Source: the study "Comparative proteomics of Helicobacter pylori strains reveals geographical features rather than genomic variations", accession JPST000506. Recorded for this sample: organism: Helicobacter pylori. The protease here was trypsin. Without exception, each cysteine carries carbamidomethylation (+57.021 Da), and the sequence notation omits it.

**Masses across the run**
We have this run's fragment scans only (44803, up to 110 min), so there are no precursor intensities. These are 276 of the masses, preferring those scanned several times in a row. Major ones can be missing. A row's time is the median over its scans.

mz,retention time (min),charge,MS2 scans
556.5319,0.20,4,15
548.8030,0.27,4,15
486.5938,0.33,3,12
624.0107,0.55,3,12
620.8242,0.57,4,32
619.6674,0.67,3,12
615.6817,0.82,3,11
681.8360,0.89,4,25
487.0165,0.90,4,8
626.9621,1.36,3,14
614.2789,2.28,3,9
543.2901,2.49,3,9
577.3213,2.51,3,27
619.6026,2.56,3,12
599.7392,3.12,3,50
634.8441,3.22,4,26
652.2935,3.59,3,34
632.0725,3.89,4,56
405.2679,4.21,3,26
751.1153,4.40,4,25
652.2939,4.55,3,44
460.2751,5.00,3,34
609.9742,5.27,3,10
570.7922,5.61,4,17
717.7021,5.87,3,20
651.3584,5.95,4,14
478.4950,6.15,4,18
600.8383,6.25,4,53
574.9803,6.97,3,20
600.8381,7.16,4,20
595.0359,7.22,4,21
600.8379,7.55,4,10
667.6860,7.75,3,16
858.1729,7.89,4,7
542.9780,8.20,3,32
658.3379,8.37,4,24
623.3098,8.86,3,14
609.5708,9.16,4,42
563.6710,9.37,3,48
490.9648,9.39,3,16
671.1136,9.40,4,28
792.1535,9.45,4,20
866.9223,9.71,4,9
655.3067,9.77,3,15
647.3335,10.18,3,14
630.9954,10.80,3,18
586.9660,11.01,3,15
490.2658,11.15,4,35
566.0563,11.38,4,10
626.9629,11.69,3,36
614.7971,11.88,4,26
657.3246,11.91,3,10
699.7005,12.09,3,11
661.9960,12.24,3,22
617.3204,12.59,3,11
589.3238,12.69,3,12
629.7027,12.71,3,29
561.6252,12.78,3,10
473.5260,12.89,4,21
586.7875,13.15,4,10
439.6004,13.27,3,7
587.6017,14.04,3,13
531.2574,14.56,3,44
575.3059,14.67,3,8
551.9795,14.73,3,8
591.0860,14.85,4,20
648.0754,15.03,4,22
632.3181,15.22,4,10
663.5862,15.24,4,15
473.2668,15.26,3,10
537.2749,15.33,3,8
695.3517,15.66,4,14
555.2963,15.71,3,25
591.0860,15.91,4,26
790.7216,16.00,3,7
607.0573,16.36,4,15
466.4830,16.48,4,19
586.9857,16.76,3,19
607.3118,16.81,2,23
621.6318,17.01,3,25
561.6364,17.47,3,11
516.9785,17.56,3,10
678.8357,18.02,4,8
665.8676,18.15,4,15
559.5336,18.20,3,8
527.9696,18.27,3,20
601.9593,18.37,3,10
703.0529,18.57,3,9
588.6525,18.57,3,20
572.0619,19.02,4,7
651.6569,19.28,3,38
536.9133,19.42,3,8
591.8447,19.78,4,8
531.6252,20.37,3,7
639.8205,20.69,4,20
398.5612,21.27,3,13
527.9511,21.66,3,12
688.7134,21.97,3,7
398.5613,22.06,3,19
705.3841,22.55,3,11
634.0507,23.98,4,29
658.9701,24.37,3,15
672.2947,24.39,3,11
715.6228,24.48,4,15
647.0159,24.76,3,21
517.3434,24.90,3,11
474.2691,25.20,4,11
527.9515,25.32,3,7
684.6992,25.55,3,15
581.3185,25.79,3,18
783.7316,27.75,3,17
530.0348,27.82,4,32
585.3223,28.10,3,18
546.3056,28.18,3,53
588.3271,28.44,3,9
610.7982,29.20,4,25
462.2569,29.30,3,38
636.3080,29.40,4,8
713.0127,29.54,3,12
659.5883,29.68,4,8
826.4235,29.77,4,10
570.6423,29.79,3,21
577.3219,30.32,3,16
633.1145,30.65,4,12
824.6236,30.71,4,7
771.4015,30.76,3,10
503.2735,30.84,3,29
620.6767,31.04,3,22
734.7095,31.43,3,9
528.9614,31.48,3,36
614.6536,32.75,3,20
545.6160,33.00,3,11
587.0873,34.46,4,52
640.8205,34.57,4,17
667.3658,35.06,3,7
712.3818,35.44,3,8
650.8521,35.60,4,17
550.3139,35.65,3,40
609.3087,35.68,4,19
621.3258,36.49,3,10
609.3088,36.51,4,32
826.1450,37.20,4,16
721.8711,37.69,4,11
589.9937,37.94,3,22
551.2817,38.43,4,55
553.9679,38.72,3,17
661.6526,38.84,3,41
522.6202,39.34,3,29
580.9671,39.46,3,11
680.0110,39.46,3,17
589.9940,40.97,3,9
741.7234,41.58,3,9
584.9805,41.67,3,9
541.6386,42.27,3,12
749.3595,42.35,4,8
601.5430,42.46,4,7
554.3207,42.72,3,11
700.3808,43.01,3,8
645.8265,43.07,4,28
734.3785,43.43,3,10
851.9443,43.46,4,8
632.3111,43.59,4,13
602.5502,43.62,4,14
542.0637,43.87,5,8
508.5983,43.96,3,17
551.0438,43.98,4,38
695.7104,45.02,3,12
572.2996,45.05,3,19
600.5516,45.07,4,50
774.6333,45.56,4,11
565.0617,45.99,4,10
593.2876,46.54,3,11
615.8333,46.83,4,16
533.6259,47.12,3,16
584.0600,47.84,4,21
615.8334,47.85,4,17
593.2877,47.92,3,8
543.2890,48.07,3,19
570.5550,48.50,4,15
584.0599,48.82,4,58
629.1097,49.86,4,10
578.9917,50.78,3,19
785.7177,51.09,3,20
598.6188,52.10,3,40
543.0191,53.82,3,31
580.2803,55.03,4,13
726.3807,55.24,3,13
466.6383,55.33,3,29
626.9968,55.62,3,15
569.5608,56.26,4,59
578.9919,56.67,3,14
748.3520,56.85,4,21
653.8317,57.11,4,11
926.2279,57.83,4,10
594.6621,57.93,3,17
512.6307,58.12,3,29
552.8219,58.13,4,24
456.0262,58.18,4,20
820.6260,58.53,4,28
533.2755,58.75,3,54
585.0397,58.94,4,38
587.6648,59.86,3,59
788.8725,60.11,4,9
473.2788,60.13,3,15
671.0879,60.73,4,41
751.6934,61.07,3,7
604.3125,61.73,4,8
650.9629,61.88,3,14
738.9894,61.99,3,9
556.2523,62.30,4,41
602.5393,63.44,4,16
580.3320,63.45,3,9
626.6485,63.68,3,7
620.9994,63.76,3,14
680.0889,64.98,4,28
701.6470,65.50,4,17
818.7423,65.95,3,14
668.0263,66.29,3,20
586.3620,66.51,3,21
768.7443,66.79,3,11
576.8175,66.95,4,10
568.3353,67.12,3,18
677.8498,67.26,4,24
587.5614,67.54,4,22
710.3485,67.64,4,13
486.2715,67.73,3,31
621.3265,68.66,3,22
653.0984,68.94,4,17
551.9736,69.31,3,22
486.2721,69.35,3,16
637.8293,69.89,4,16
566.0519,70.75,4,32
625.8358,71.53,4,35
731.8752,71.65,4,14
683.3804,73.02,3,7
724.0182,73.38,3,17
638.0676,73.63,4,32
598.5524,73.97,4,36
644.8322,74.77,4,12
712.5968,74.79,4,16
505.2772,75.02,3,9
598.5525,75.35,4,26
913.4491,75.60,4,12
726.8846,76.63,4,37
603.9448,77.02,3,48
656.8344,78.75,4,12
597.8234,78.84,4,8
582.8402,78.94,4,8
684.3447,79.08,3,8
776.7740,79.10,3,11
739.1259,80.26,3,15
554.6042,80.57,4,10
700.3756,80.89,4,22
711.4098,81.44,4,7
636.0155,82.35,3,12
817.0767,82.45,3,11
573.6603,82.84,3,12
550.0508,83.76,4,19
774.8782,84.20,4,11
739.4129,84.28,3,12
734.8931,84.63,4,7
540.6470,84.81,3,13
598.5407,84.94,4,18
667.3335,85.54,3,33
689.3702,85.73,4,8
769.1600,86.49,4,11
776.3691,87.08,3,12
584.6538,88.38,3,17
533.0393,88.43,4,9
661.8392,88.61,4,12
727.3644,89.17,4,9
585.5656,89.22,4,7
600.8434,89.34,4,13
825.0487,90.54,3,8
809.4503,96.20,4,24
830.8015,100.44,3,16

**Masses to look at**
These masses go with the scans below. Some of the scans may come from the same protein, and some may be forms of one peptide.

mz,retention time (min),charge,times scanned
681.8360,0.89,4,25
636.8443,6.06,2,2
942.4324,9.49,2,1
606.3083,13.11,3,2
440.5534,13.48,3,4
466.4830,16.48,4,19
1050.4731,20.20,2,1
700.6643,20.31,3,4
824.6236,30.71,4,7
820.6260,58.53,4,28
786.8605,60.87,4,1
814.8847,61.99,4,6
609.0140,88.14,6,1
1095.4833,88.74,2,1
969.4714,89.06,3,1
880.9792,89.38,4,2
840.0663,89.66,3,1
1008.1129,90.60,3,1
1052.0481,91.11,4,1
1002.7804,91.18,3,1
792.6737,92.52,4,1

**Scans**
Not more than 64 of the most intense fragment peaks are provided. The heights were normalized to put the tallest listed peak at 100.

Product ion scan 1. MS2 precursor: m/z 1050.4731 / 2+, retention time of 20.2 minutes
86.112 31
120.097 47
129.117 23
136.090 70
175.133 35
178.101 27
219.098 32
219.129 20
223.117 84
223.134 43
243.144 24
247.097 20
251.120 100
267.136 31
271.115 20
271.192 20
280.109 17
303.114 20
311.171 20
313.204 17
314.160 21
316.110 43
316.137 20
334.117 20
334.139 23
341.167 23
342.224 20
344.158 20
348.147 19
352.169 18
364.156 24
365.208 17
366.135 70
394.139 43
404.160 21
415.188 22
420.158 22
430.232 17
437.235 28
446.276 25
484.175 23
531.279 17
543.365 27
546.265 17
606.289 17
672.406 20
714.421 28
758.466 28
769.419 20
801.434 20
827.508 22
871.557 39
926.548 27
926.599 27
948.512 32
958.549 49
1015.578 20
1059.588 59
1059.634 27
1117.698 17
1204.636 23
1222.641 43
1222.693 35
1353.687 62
Fragment ions: y4 at 446.276, y7 at 758.466, y8 at 871.557, y10 at 1059.634, y11 at 1222.693, b3 at 366.135, y3-NH3 at 342.224, a2 at 223.117, imm(R) at 129.117
ID: SYDMSYMYTSLQAISAIR
Assignment confidence: 90%

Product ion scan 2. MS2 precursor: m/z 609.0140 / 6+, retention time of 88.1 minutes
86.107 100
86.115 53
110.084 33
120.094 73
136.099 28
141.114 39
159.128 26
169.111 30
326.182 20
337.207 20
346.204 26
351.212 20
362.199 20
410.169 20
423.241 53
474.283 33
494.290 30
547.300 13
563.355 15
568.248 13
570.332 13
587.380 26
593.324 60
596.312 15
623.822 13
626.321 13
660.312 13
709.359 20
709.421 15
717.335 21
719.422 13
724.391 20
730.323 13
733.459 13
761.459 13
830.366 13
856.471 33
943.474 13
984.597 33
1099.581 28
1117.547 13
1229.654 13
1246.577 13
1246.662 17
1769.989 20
Fragment ions: y4 at 474.283, y5 at 587.380, y8 at 984.597, y9 at 1099.581, y10 at 1246.662, y10 2+ at 623.822, y5-NH3 at 570.332, y10-NH3 at 1229.654, b9-H2O at 943.474
ID: LLTYNGDLALVGLPPVEVAPALSVFDFIHLGNRK
Assignment confidence: 60%

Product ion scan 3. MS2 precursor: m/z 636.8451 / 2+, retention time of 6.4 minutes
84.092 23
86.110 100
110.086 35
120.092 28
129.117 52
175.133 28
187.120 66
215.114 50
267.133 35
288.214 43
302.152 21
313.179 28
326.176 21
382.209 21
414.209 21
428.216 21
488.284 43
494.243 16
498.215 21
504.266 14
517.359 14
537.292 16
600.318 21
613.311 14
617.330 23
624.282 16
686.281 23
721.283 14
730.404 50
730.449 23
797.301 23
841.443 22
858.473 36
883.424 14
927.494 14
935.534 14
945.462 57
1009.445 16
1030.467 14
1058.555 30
Fragment ions: y2 at 288.214, y4 at 488.284, y5 at 617.330, y6 at 730.404, y7 at 858.473, y9 at 1058.555, y5-NH3 at 600.318, y7-NH3 at 841.443, y8-H2O at 927.494, imm(R) at 129.117
ID: DVLSQLEAELR
Assignment confidence: 99%

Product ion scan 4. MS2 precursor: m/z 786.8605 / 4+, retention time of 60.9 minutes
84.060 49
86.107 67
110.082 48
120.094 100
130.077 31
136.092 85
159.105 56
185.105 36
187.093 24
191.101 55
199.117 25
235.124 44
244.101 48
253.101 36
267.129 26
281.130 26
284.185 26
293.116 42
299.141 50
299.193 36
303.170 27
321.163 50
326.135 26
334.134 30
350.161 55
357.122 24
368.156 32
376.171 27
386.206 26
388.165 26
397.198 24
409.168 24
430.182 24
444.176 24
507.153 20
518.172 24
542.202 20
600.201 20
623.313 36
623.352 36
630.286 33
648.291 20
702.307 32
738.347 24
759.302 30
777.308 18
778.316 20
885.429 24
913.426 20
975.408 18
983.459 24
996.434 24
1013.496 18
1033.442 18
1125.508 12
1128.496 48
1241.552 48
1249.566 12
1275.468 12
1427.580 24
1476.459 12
Fragment ions: y4 at 623.313, y5 at 738.347, y6 at 885.429, y7 at 1013.496, y8 at 1128.496, y9 at 1241.552, b3 at 299.141, y2-NH3 at 321.163, y7-NH3 at 996.434, b3-H2O at 281.130, b4-H2O at 368.156
ID: SPNSFGFVSPHDIGQM(+15.99)WIDQFDWVYR
Assignment confidence: 90%

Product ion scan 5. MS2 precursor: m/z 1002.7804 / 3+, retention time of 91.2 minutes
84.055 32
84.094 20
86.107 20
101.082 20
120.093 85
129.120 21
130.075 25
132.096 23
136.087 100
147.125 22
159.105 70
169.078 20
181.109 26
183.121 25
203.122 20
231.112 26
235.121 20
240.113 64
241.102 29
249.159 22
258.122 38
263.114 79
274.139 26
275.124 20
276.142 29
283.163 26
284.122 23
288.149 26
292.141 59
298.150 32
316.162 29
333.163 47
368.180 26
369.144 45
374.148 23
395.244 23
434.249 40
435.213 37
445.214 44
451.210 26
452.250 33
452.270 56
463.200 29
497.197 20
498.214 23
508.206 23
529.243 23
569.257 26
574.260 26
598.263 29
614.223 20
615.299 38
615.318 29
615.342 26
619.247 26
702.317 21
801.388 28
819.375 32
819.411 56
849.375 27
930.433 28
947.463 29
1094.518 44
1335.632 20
Fragment ions: y3 at 395.244, y4 at 452.250, y5 at 615.318, y7 at 819.411, y8 at 947.463, y9 at 1094.518, y11 at 1335.632, b7 at 849.375, y4-H2O at 434.249, y4-NH3 at 435.213, y7-H2O at 801.388, y8-NH3 at 930.433, b4-H2O at 445.214, b5-H2O at 574.260, b6-H2O at 702.317, int(FQG) at 333.163
ID: FDVTEQEQMDWVYQLFQGFYGTFK
Assignment confidence: 90%

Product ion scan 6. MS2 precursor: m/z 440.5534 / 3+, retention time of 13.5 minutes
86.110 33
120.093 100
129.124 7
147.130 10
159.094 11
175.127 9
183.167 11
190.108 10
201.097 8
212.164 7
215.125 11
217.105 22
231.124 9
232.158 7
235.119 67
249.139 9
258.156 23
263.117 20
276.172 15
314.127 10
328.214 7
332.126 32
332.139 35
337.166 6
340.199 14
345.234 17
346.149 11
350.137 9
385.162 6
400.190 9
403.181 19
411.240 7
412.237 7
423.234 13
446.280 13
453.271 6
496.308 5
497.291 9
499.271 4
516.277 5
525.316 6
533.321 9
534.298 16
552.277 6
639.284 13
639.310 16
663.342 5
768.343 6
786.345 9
Fragment ions: y3 at 423.234, y4 at 552.277, y5 at 639.310, y6 at 786.345, b3 at 350.137, b7 at 768.343, y2-H2O at 258.156, y6-NH3 2+ at 385.162, b3-H2O at 332.126, b4-H2O at 403.181, b6-H2O at 663.342, a2 at 235.119
ID: DFSALFSEFEK
Assignment confidence: 90%

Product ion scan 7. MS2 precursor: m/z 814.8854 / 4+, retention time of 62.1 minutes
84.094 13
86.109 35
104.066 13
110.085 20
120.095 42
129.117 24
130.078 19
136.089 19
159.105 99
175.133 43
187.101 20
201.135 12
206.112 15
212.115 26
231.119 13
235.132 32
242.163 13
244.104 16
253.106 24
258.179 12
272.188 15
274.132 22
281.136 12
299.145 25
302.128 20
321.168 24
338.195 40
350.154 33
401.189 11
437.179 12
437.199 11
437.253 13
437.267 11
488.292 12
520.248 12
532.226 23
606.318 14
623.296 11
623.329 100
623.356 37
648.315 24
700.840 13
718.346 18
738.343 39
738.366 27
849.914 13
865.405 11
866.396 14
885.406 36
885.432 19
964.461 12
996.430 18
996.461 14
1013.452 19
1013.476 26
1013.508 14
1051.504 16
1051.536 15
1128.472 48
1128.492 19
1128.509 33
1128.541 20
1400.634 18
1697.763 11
Compared with scan 4, the neutral mass is about 112.10 Da heavier. The peaks in common include scan 4's y6, y7 and y8.
Fragment ions: y2 at 338.195, y3 at 437.253, y4 at 623.329, y5 at 738.366, y6 at 885.432, y7 at 1013.476, y8 at 1128.509, b7 at 718.346, b8 at 865.405, b9 at 964.461, b10 at 1051.536, b13 at 1400.634, b13 2+ at 700.840, b16 2+ at 849.914, y2-NH3 at 321.168, y4-NH3 at 606.318, y7-NH3 at 996.461, int(SPHD) at 437.179, int(PHDIG) at 520.248, int(PHDIGQ) at 648.315, imm(R) at 129.117
ID: KSPNSFGFVSPHDIGQMWIDQFDWVYR
Assignment confidence: 99%

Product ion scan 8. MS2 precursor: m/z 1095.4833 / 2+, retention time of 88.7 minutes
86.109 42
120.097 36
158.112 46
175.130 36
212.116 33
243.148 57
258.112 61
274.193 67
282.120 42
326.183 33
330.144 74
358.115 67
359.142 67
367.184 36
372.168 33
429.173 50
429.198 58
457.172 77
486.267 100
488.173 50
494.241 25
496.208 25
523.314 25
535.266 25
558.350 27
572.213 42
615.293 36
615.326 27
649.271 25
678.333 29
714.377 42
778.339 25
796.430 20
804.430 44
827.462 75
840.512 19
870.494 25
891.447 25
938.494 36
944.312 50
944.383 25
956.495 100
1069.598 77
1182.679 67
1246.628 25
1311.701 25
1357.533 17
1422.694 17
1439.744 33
Fragment ions: y2 at 274.193, y7 at 891.447, y10 at 1246.628, b3 at 358.115, b4 at 457.172, b5 at 572.213, b8 at 944.312, y4-CH4SO at 486.267, y6-CH4SO at 714.377, y7-CH4SO at 827.462, y8-CH4SO at 956.495, y10-CH4SO at 1182.679, y10-NH3 2+ at 615.326, y11-CH4SO at 1311.701, a4 at 429.173
ID: (-17.03)-QDMVDDQELLELVEM(+15.99)EVR
Assignment confidence: 90%

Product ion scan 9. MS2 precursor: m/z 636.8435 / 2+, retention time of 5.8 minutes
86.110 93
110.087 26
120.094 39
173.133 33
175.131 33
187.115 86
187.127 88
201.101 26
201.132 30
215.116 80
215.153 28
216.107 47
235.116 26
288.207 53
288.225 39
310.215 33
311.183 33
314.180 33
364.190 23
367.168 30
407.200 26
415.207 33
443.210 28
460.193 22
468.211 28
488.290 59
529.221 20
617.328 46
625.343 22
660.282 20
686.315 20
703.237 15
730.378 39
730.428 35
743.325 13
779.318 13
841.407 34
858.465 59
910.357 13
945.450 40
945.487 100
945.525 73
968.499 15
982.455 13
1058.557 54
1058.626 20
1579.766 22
The same precursor as scan 3. The peaks in common include that scan's y2, y4, y5, y7 and y9.
Fragment ions: y2 at 288.207, y4 at 488.290, y5 at 617.328, y6 at 730.428, y7 at 858.465, y8 at 945.487, y9 at 1058.557, b4 at 415.207, a2 at 187.115, int(LEAE) at 443.210
ID: DVLSQLEAELR
Assignment confidence: 99%

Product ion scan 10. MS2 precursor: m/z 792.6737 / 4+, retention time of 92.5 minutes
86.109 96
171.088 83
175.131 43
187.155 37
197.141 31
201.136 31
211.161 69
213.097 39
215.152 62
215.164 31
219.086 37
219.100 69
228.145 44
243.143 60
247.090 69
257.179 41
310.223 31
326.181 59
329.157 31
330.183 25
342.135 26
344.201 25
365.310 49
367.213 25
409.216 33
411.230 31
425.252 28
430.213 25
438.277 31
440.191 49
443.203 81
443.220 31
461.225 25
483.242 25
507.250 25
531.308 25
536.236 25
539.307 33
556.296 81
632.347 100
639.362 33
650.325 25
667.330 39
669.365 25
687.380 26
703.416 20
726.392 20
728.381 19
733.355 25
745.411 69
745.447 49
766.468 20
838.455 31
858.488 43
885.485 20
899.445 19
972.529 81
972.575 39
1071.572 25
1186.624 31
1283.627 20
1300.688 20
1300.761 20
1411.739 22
Fragment ions: y4 at 531.308, y5 at 632.347, y6 at 745.411, y7 at 858.488, y8 at 972.529, y9 at 1071.572, y10 at 1186.624, y11 at 1300.688, b6 at 687.380, y6-NH3 at 728.381, y11-NH3 at 1283.627, y12-NH3 at 1411.739, b3-H2O at 342.135, b4-H2O at 443.203, b5-H2O at 556.296, b6-H2O at 669.365, b8-H2O at 899.445, a2 at 219.086, int(PLVQND) at 667.330
ID: DMLTILETITDIAPLVQNDVNILTEQVR
Assignment confidence: 90%

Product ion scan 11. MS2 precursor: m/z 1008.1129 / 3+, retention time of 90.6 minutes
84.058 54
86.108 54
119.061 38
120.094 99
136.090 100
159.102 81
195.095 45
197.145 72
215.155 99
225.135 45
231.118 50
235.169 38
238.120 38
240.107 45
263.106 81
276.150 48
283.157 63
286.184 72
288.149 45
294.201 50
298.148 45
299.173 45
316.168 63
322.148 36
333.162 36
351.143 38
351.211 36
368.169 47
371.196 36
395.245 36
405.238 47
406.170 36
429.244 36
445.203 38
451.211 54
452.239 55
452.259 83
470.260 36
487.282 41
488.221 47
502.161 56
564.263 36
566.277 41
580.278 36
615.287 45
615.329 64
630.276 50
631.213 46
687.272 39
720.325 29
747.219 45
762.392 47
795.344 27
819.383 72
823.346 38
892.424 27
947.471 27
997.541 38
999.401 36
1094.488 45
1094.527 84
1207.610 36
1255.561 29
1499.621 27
Against scan 5, this peptide measures about 16.00 Da heavier. Shared peaks include that scan's y3, y4, y5, y8 and y9.
Fragment ions: y3 at 395.245, y4 at 452.259, y5 at 615.329, y6 at 762.392, y7 at 819.383, y8 at 947.471, y9 at 1094.527, y10 at 1207.610, y14 2+ at 892.424, b2 at 263.106, b6 at 720.325, b4-H2O at 445.203
ID: FDVTEQEQM(+15.99)DWVYQLFQGFYGTFK
Assignment confidence: 90%

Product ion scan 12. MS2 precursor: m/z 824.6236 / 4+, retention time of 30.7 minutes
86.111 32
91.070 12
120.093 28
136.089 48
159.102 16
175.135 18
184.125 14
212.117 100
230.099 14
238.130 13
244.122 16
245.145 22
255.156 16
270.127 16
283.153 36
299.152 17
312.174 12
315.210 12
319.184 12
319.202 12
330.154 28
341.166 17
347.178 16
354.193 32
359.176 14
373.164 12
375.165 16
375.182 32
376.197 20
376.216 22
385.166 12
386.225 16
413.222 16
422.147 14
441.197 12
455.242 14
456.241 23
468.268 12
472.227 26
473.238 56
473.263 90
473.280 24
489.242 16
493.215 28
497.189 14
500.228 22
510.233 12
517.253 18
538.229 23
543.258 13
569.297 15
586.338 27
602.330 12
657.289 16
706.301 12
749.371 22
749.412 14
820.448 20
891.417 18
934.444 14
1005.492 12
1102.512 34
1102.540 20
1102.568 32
Fragment ions: y3 at 319.184, y4 at 376.197, y5 at 473.238, y6 at 586.338, y7 at 749.412, y8 at 820.448, y9 at 934.444, y10 at 1005.492, y11 at 1102.568, b5 at 543.258, b6 at 706.301, y4-NH3 at 359.176, y5-H2O at 455.242, y6-NH3 at 569.297
ID: GIGWEYM(+15.99)GEWNGLFPNYYPANAYLPGGSR
Assignment confidence: 50%
Other candidates: GLGWEYM(+15.99)GEWNGLFPNYYPANAYLPGGSR (35%)
The sequence fits with Ile and with Leu.

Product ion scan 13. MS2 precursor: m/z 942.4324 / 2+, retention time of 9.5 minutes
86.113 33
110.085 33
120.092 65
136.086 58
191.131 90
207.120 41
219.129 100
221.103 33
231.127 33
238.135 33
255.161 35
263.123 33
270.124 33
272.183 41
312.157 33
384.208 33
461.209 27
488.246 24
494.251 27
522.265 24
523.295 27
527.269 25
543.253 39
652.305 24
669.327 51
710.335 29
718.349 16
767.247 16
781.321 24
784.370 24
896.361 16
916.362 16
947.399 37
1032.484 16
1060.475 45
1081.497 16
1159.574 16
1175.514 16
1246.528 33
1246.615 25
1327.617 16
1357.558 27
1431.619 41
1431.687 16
Fragment ions: y4 at 522.265, y5 at 669.327, y6 at 784.370, y7 at 947.399, y8 at 1060.475, y9 at 1246.615, y11 at 1431.687, y5-NH3 at 652.305
ID: AFAYGQWIYDFYSPR
Assignment confidence: 99%

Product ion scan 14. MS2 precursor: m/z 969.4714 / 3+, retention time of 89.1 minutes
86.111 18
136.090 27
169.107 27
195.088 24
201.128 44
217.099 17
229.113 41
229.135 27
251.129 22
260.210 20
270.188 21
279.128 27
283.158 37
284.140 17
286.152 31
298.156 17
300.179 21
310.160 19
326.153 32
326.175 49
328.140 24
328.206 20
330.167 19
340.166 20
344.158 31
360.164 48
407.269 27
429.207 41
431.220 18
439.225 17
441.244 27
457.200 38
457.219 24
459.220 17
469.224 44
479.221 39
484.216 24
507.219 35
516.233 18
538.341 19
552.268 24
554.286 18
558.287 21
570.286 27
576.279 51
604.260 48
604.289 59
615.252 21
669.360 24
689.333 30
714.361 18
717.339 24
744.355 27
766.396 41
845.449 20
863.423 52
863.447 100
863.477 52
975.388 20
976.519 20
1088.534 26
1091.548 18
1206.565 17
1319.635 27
Fragment ions: y3 at 407.269, y5 at 669.360, y6 at 766.396, y7 at 863.447, y8 at 976.519, y9 at 1091.548, y10 at 1206.565, y11 at 1319.635, b7 at 714.361, y18-NH3 2+ at 1088.534, b5-H2O at 484.216
ID: GVETDLVEIPANWYLDDLPPMMFIK
Assignment confidence: 90%

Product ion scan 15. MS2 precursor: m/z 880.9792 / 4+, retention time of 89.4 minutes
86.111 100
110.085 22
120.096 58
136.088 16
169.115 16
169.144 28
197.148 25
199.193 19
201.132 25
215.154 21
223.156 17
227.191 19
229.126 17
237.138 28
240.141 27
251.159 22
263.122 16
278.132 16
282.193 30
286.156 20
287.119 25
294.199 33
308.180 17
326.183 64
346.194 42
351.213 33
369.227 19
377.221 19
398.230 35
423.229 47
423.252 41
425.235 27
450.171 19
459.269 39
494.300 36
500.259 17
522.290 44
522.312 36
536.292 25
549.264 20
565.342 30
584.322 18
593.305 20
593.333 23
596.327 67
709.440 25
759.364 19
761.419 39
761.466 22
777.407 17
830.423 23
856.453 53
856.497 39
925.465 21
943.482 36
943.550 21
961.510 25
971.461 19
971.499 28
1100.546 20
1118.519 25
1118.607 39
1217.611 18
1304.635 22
Fragment ions: y3 at 346.194, y4 at 459.269, y5 at 596.327, y6 3+ at 237.138, y7 at 856.497, y7 3+ at 286.156, y8 at 971.499, y9 at 1118.607, y10 at 1217.611, y11 at 1304.635, b7 at 777.407, b9 at 961.510, y9-H2O at 1100.546, b7-H2O at 759.364, b9-H2O at 943.482, int(PPVE) at 423.229, int(PVEV) at 425.235, int(PPVEV) at 522.290, int(PPVEVA) at 593.333
ID: LLTYNGDLALVGLPPVEVAPALSVFDFIHLGNR
Assignment confidence: 90%

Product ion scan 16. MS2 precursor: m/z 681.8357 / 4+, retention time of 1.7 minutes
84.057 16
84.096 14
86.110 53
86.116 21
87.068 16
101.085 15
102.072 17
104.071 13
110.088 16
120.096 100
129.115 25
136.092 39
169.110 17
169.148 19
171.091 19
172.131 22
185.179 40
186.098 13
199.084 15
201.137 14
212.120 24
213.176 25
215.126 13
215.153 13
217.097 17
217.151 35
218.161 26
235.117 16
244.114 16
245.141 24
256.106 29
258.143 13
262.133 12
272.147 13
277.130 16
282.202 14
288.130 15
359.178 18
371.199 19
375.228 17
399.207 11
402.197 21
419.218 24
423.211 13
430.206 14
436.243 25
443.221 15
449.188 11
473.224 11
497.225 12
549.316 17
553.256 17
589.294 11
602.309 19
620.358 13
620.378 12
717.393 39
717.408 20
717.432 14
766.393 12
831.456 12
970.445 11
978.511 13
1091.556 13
Fragment ions: y3 at 436.243, y4 at 549.316, y5 at 620.358, y6 at 717.408, y7 at 831.456, y8 at 978.511, b9 at 970.445, y3-NH3 at 419.218, imm(R) at 129.115
ID: KGSQSFMFGYGAGTDVLFNPAIFNR
Assignment confidence: 90%

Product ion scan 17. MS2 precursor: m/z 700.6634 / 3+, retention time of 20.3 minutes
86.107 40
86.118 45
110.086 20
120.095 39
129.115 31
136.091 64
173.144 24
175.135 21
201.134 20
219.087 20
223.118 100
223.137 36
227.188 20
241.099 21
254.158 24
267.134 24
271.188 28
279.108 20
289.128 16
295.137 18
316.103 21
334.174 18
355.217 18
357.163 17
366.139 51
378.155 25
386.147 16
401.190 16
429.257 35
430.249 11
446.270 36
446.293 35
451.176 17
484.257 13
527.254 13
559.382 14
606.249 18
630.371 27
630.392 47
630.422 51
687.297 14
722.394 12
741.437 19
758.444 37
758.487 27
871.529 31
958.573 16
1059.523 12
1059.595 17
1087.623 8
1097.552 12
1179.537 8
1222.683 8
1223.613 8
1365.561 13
Same neutral mass as scan 1, in a different charge state and at about the same time. The peaks in common include scan 1's b3, y4 and y11.
Fragment ions: y4 at 446.270, y6 at 630.392, y7 at 758.444, y8 at 871.529, y9 at 958.573, y10 at 1059.595, y11 at 1222.683, b3 at 366.139, y2-NH3 2+ at 136.091, y4-NH3 at 429.257, y7-NH3 at 741.437, imm(R) at 129.115
ID: SYDMSYMYTSLQAISAIR
Assignment confidence: 90%

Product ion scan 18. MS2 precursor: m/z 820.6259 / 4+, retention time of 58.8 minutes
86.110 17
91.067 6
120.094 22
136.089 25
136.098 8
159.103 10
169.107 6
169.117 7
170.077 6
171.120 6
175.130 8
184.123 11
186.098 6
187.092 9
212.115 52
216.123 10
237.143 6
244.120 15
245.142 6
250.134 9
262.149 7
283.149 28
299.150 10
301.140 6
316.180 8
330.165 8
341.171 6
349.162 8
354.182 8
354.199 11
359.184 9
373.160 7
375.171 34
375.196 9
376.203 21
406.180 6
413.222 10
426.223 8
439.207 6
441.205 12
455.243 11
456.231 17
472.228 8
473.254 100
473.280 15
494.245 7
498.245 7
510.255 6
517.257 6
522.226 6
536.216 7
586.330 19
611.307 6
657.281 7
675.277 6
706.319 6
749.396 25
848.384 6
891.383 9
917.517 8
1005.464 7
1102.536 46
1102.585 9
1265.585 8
Fragment ions: y2 at 262.149, y4 at 376.203, y5 at 473.254, y6 at 586.330, y7 at 749.396, y7 2+ at 375.196, y11 at 1102.585, y12 at 1265.585, b6 at 706.319, y5-H2O at 455.243, y5-NH3 at 456.231, y10-H2O 2+ at 494.245, int(PANA) at 354.182, int(PNY) at 375.171, int(GWEY) at 536.216
ID: GIGWEYMGEWNGLFPNYYPANAYLPGGSR
Assignment confidence: 50%
Other candidates: GLGWEYMGEWNGLFPNYYPANAYLPGGSR (35%)
The sequence fits with Ile and with Leu.

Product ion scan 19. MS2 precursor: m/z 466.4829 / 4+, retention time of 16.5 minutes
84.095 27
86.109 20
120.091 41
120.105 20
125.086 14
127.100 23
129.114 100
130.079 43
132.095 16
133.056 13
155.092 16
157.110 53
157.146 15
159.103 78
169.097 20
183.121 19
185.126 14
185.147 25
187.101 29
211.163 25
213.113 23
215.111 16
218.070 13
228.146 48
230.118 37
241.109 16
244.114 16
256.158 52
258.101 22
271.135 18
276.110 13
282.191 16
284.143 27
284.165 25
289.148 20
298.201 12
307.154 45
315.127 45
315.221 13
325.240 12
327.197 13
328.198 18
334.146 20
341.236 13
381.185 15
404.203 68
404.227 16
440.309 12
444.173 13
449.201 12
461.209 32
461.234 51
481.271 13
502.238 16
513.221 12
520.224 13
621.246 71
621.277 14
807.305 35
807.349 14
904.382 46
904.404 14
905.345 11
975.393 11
Fragment ions: y2 at 307.154, y3 at 404.203, y4 at 461.209, y5 at 621.246, y6 at 807.349, y7 at 904.382, y8 at 975.393, y7-NH3 2+ at 444.173
ID: GVALVDFWAPWCGPCK
Assignment confidence: 90%

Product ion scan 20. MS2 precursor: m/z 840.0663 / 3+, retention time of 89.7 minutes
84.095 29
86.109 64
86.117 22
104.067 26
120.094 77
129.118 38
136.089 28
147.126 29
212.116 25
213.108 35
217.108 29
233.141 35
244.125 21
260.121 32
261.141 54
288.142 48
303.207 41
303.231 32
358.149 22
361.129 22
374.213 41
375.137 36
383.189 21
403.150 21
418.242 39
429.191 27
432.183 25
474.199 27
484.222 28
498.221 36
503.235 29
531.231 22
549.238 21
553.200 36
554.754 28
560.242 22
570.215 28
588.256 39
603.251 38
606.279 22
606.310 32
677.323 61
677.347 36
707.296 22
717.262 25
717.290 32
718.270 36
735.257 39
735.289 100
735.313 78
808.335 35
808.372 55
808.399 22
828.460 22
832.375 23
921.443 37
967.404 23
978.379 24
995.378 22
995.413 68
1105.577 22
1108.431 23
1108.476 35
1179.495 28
Fragment ions: y3 at 303.207, y4 at 418.242, y6 at 606.279, y7 at 677.323, y8 at 808.372, y9 at 921.443, y11 at 1105.577, b7 at 735.289, b8 at 832.375, b9 at 995.413, b10 at 1108.476, b11 at 1179.495, b4-H2O at 429.191, b6-H2O at 603.251, b7-H2O at 717.290, b7-NH3 at 718.270, b9-NH3 at 978.379, a7 at 707.296, a9 at 967.404, int(AGMD) at 375.137
ID: FPDSSSNPYLAFSAILMAGMDGVK
Assignment confidence: 98%

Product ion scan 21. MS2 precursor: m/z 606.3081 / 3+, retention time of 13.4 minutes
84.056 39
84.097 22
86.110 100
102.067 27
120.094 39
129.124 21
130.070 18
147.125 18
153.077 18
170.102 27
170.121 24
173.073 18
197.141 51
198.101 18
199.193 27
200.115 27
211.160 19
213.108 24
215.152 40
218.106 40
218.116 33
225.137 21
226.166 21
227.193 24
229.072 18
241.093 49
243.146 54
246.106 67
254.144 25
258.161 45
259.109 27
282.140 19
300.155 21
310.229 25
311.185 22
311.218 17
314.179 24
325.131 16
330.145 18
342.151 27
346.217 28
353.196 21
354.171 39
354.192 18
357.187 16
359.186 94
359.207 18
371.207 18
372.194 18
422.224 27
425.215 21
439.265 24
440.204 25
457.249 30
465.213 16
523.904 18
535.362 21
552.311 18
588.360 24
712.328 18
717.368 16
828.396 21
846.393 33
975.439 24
Fragment ions: y3 at 346.217, y6 at 717.368, y7 at 846.393, y8 at 975.439, b3 at 359.186, y4-H2O at 457.249, y7-H2O at 828.396, b2-NH3 at 229.072, b3-NH3 at 342.151, b6-NH3 at 712.328
ID: NMILEQLEEELEAQK
Assignment confidence: 90%

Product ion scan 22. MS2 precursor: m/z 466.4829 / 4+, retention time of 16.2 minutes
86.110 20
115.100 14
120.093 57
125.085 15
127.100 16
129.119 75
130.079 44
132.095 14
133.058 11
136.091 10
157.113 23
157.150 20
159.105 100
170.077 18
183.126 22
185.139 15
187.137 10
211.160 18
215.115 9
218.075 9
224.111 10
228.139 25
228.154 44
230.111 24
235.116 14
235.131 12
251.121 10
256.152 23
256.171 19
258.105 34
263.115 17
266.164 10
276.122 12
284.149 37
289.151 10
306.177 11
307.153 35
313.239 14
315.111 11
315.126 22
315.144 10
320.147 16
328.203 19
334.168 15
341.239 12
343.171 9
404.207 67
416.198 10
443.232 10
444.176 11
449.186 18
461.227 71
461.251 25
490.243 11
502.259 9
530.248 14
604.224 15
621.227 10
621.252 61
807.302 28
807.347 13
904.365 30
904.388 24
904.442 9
The same precursor as scan 19 and at about the same time. Recurring here: scan 19's y2, y3, y5, y6 and y7.
Fragment ions: y2 at 307.153, y3 at 404.207, y4 at 461.227, y5 at 621.252, y6 at 807.347, y7 at 904.388, b3 at 228.139, y5-NH3 at 604.224, y7-NH3 2+ at 444.176, int(DFW) at 449.186, int(FWAP) at 502.259
ID: GVALVDFWAPWCGPCK
Assignment confidence: 90%

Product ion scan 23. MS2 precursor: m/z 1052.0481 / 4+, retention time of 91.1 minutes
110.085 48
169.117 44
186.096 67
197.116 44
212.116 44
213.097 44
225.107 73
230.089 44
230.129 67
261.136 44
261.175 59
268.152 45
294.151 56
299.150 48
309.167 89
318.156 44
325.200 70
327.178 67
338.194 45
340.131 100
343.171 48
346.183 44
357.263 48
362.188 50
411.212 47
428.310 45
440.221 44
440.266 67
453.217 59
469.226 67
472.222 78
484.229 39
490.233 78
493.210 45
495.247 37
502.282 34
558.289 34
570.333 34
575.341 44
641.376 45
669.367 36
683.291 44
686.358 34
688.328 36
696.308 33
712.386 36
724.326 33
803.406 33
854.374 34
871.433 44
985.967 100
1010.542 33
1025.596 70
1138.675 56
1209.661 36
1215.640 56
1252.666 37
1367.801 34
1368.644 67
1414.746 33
Fragment ions: y9 at 1025.596, y10 at 1138.675, y13 at 1367.801, b4 at 490.233, b15 2+ at 871.433, b17 2+ at 985.967, b4-H2O at 472.222, b6-H2O at 686.358
ID: YPTQITLMVLSHDIENDLQVSALNAASAALFLSHIAPIK
Assignment confidence: 60%

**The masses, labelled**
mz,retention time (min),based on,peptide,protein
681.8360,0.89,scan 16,KGSQSFMFGYGAGTDVLFNPAIFNR,Uncharacterized protein (A0A086RS75)
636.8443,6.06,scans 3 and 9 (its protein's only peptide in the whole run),DVLSQLEAELR,Secreted protein (A0AB73S0N3) (rests on one peptide)
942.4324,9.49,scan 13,AFAYGQWIYDFYSPR,a variant or close relative of Outer membrane beta-barrel protein HofB (A0A1Q9JBE5)
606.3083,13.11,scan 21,NMILEQLEEELEAQK,a variant or close relative of rny
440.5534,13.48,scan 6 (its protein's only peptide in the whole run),DFSALFSEFEK,Putative peroxiredoxin bcp (A0A083YDS9) (rests on one peptide)
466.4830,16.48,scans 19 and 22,GVALVDFWAPWCGPCK,trxA
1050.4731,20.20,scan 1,SYDMSYMYTSLQAISAIR,ABC transporter permease (A0AB36KA61)
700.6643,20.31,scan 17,SYDMSYMYTSLQAISAIR,ABC transporter permease (A0AB36KA61)
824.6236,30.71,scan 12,GIGWEYM(+15.99)GEWNGLFPNYYPANAYLPGGSR (I or L uncertain),Outer membrane beta-barrel protein HofC (A0ABD6QVM9)
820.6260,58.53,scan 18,GIGWEYMGEWNGLFPNYYPANAYLPGGSR (I or L uncertain),Outer membrane beta-barrel protein HofC (A0ABD6QVM9)
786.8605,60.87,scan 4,SPNSFGFVSPHDIGQM(+15.99)WIDQFDWVYR,pgdA
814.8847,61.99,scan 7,KSPNSFGFVSPHDIGQMWIDQFDWVYR,pgdA
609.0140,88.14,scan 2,LLTYNGDLALVGLPPVEVAPALSVFDFIHLGNRK (uncertain),"Alcohol dehydrogenase (A0A1Q9J8M6), if the peptide is right"
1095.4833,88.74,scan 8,(-17.03)-QDMVDDQELLELVEM(+15.99)EVR,tuf
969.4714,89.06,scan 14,GVETDLVEIPANWYLDDLPPMMFIK,pgdA
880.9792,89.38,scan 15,LLTYNGDLALVGLPPVEVAPALSVFDFIHLGNR,Alcohol dehydrogenase (A0A1Q9J8M6)
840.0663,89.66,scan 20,FPDSSSNPYLAFSAILMAGMDGVK,a variant or close relative of glnA
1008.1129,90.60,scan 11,FDVTEQEQM(+15.99)DWVYQLFQGFYGTFK,Outer membrane beta-barrel protein HofC (A0ABD6QVM9)
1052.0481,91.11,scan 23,YPTQITLMVLSHDIENDLQVSALNAASAALFLSHIAPIK (uncertain),"a variant or close relative of pnp, if the peptide is right"
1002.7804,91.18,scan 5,FDVTEQEQMDWVYQLFQGFYGTFK,Outer membrane beta-barrel protein HofC (A0ABD6QVM9)
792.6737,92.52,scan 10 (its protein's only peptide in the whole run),DMLTILETITDIAPLVQNDVNILTEQVR,flhA (rests on one peptide)

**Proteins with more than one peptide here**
- Scans 4, 7 and 14: 3 peptides of Peptidoglycan deacetylase (pgdA, O25080). These scans cover residues 184-235 of its 293 residues.
- Scans 5, 11, 12 and 18: 2 peptides of Outer membrane beta-barrel protein HofC (B0X56_07140, A0ABD6QVM9). These scans cover residues 144-172 and 195-218 of its 528 residues.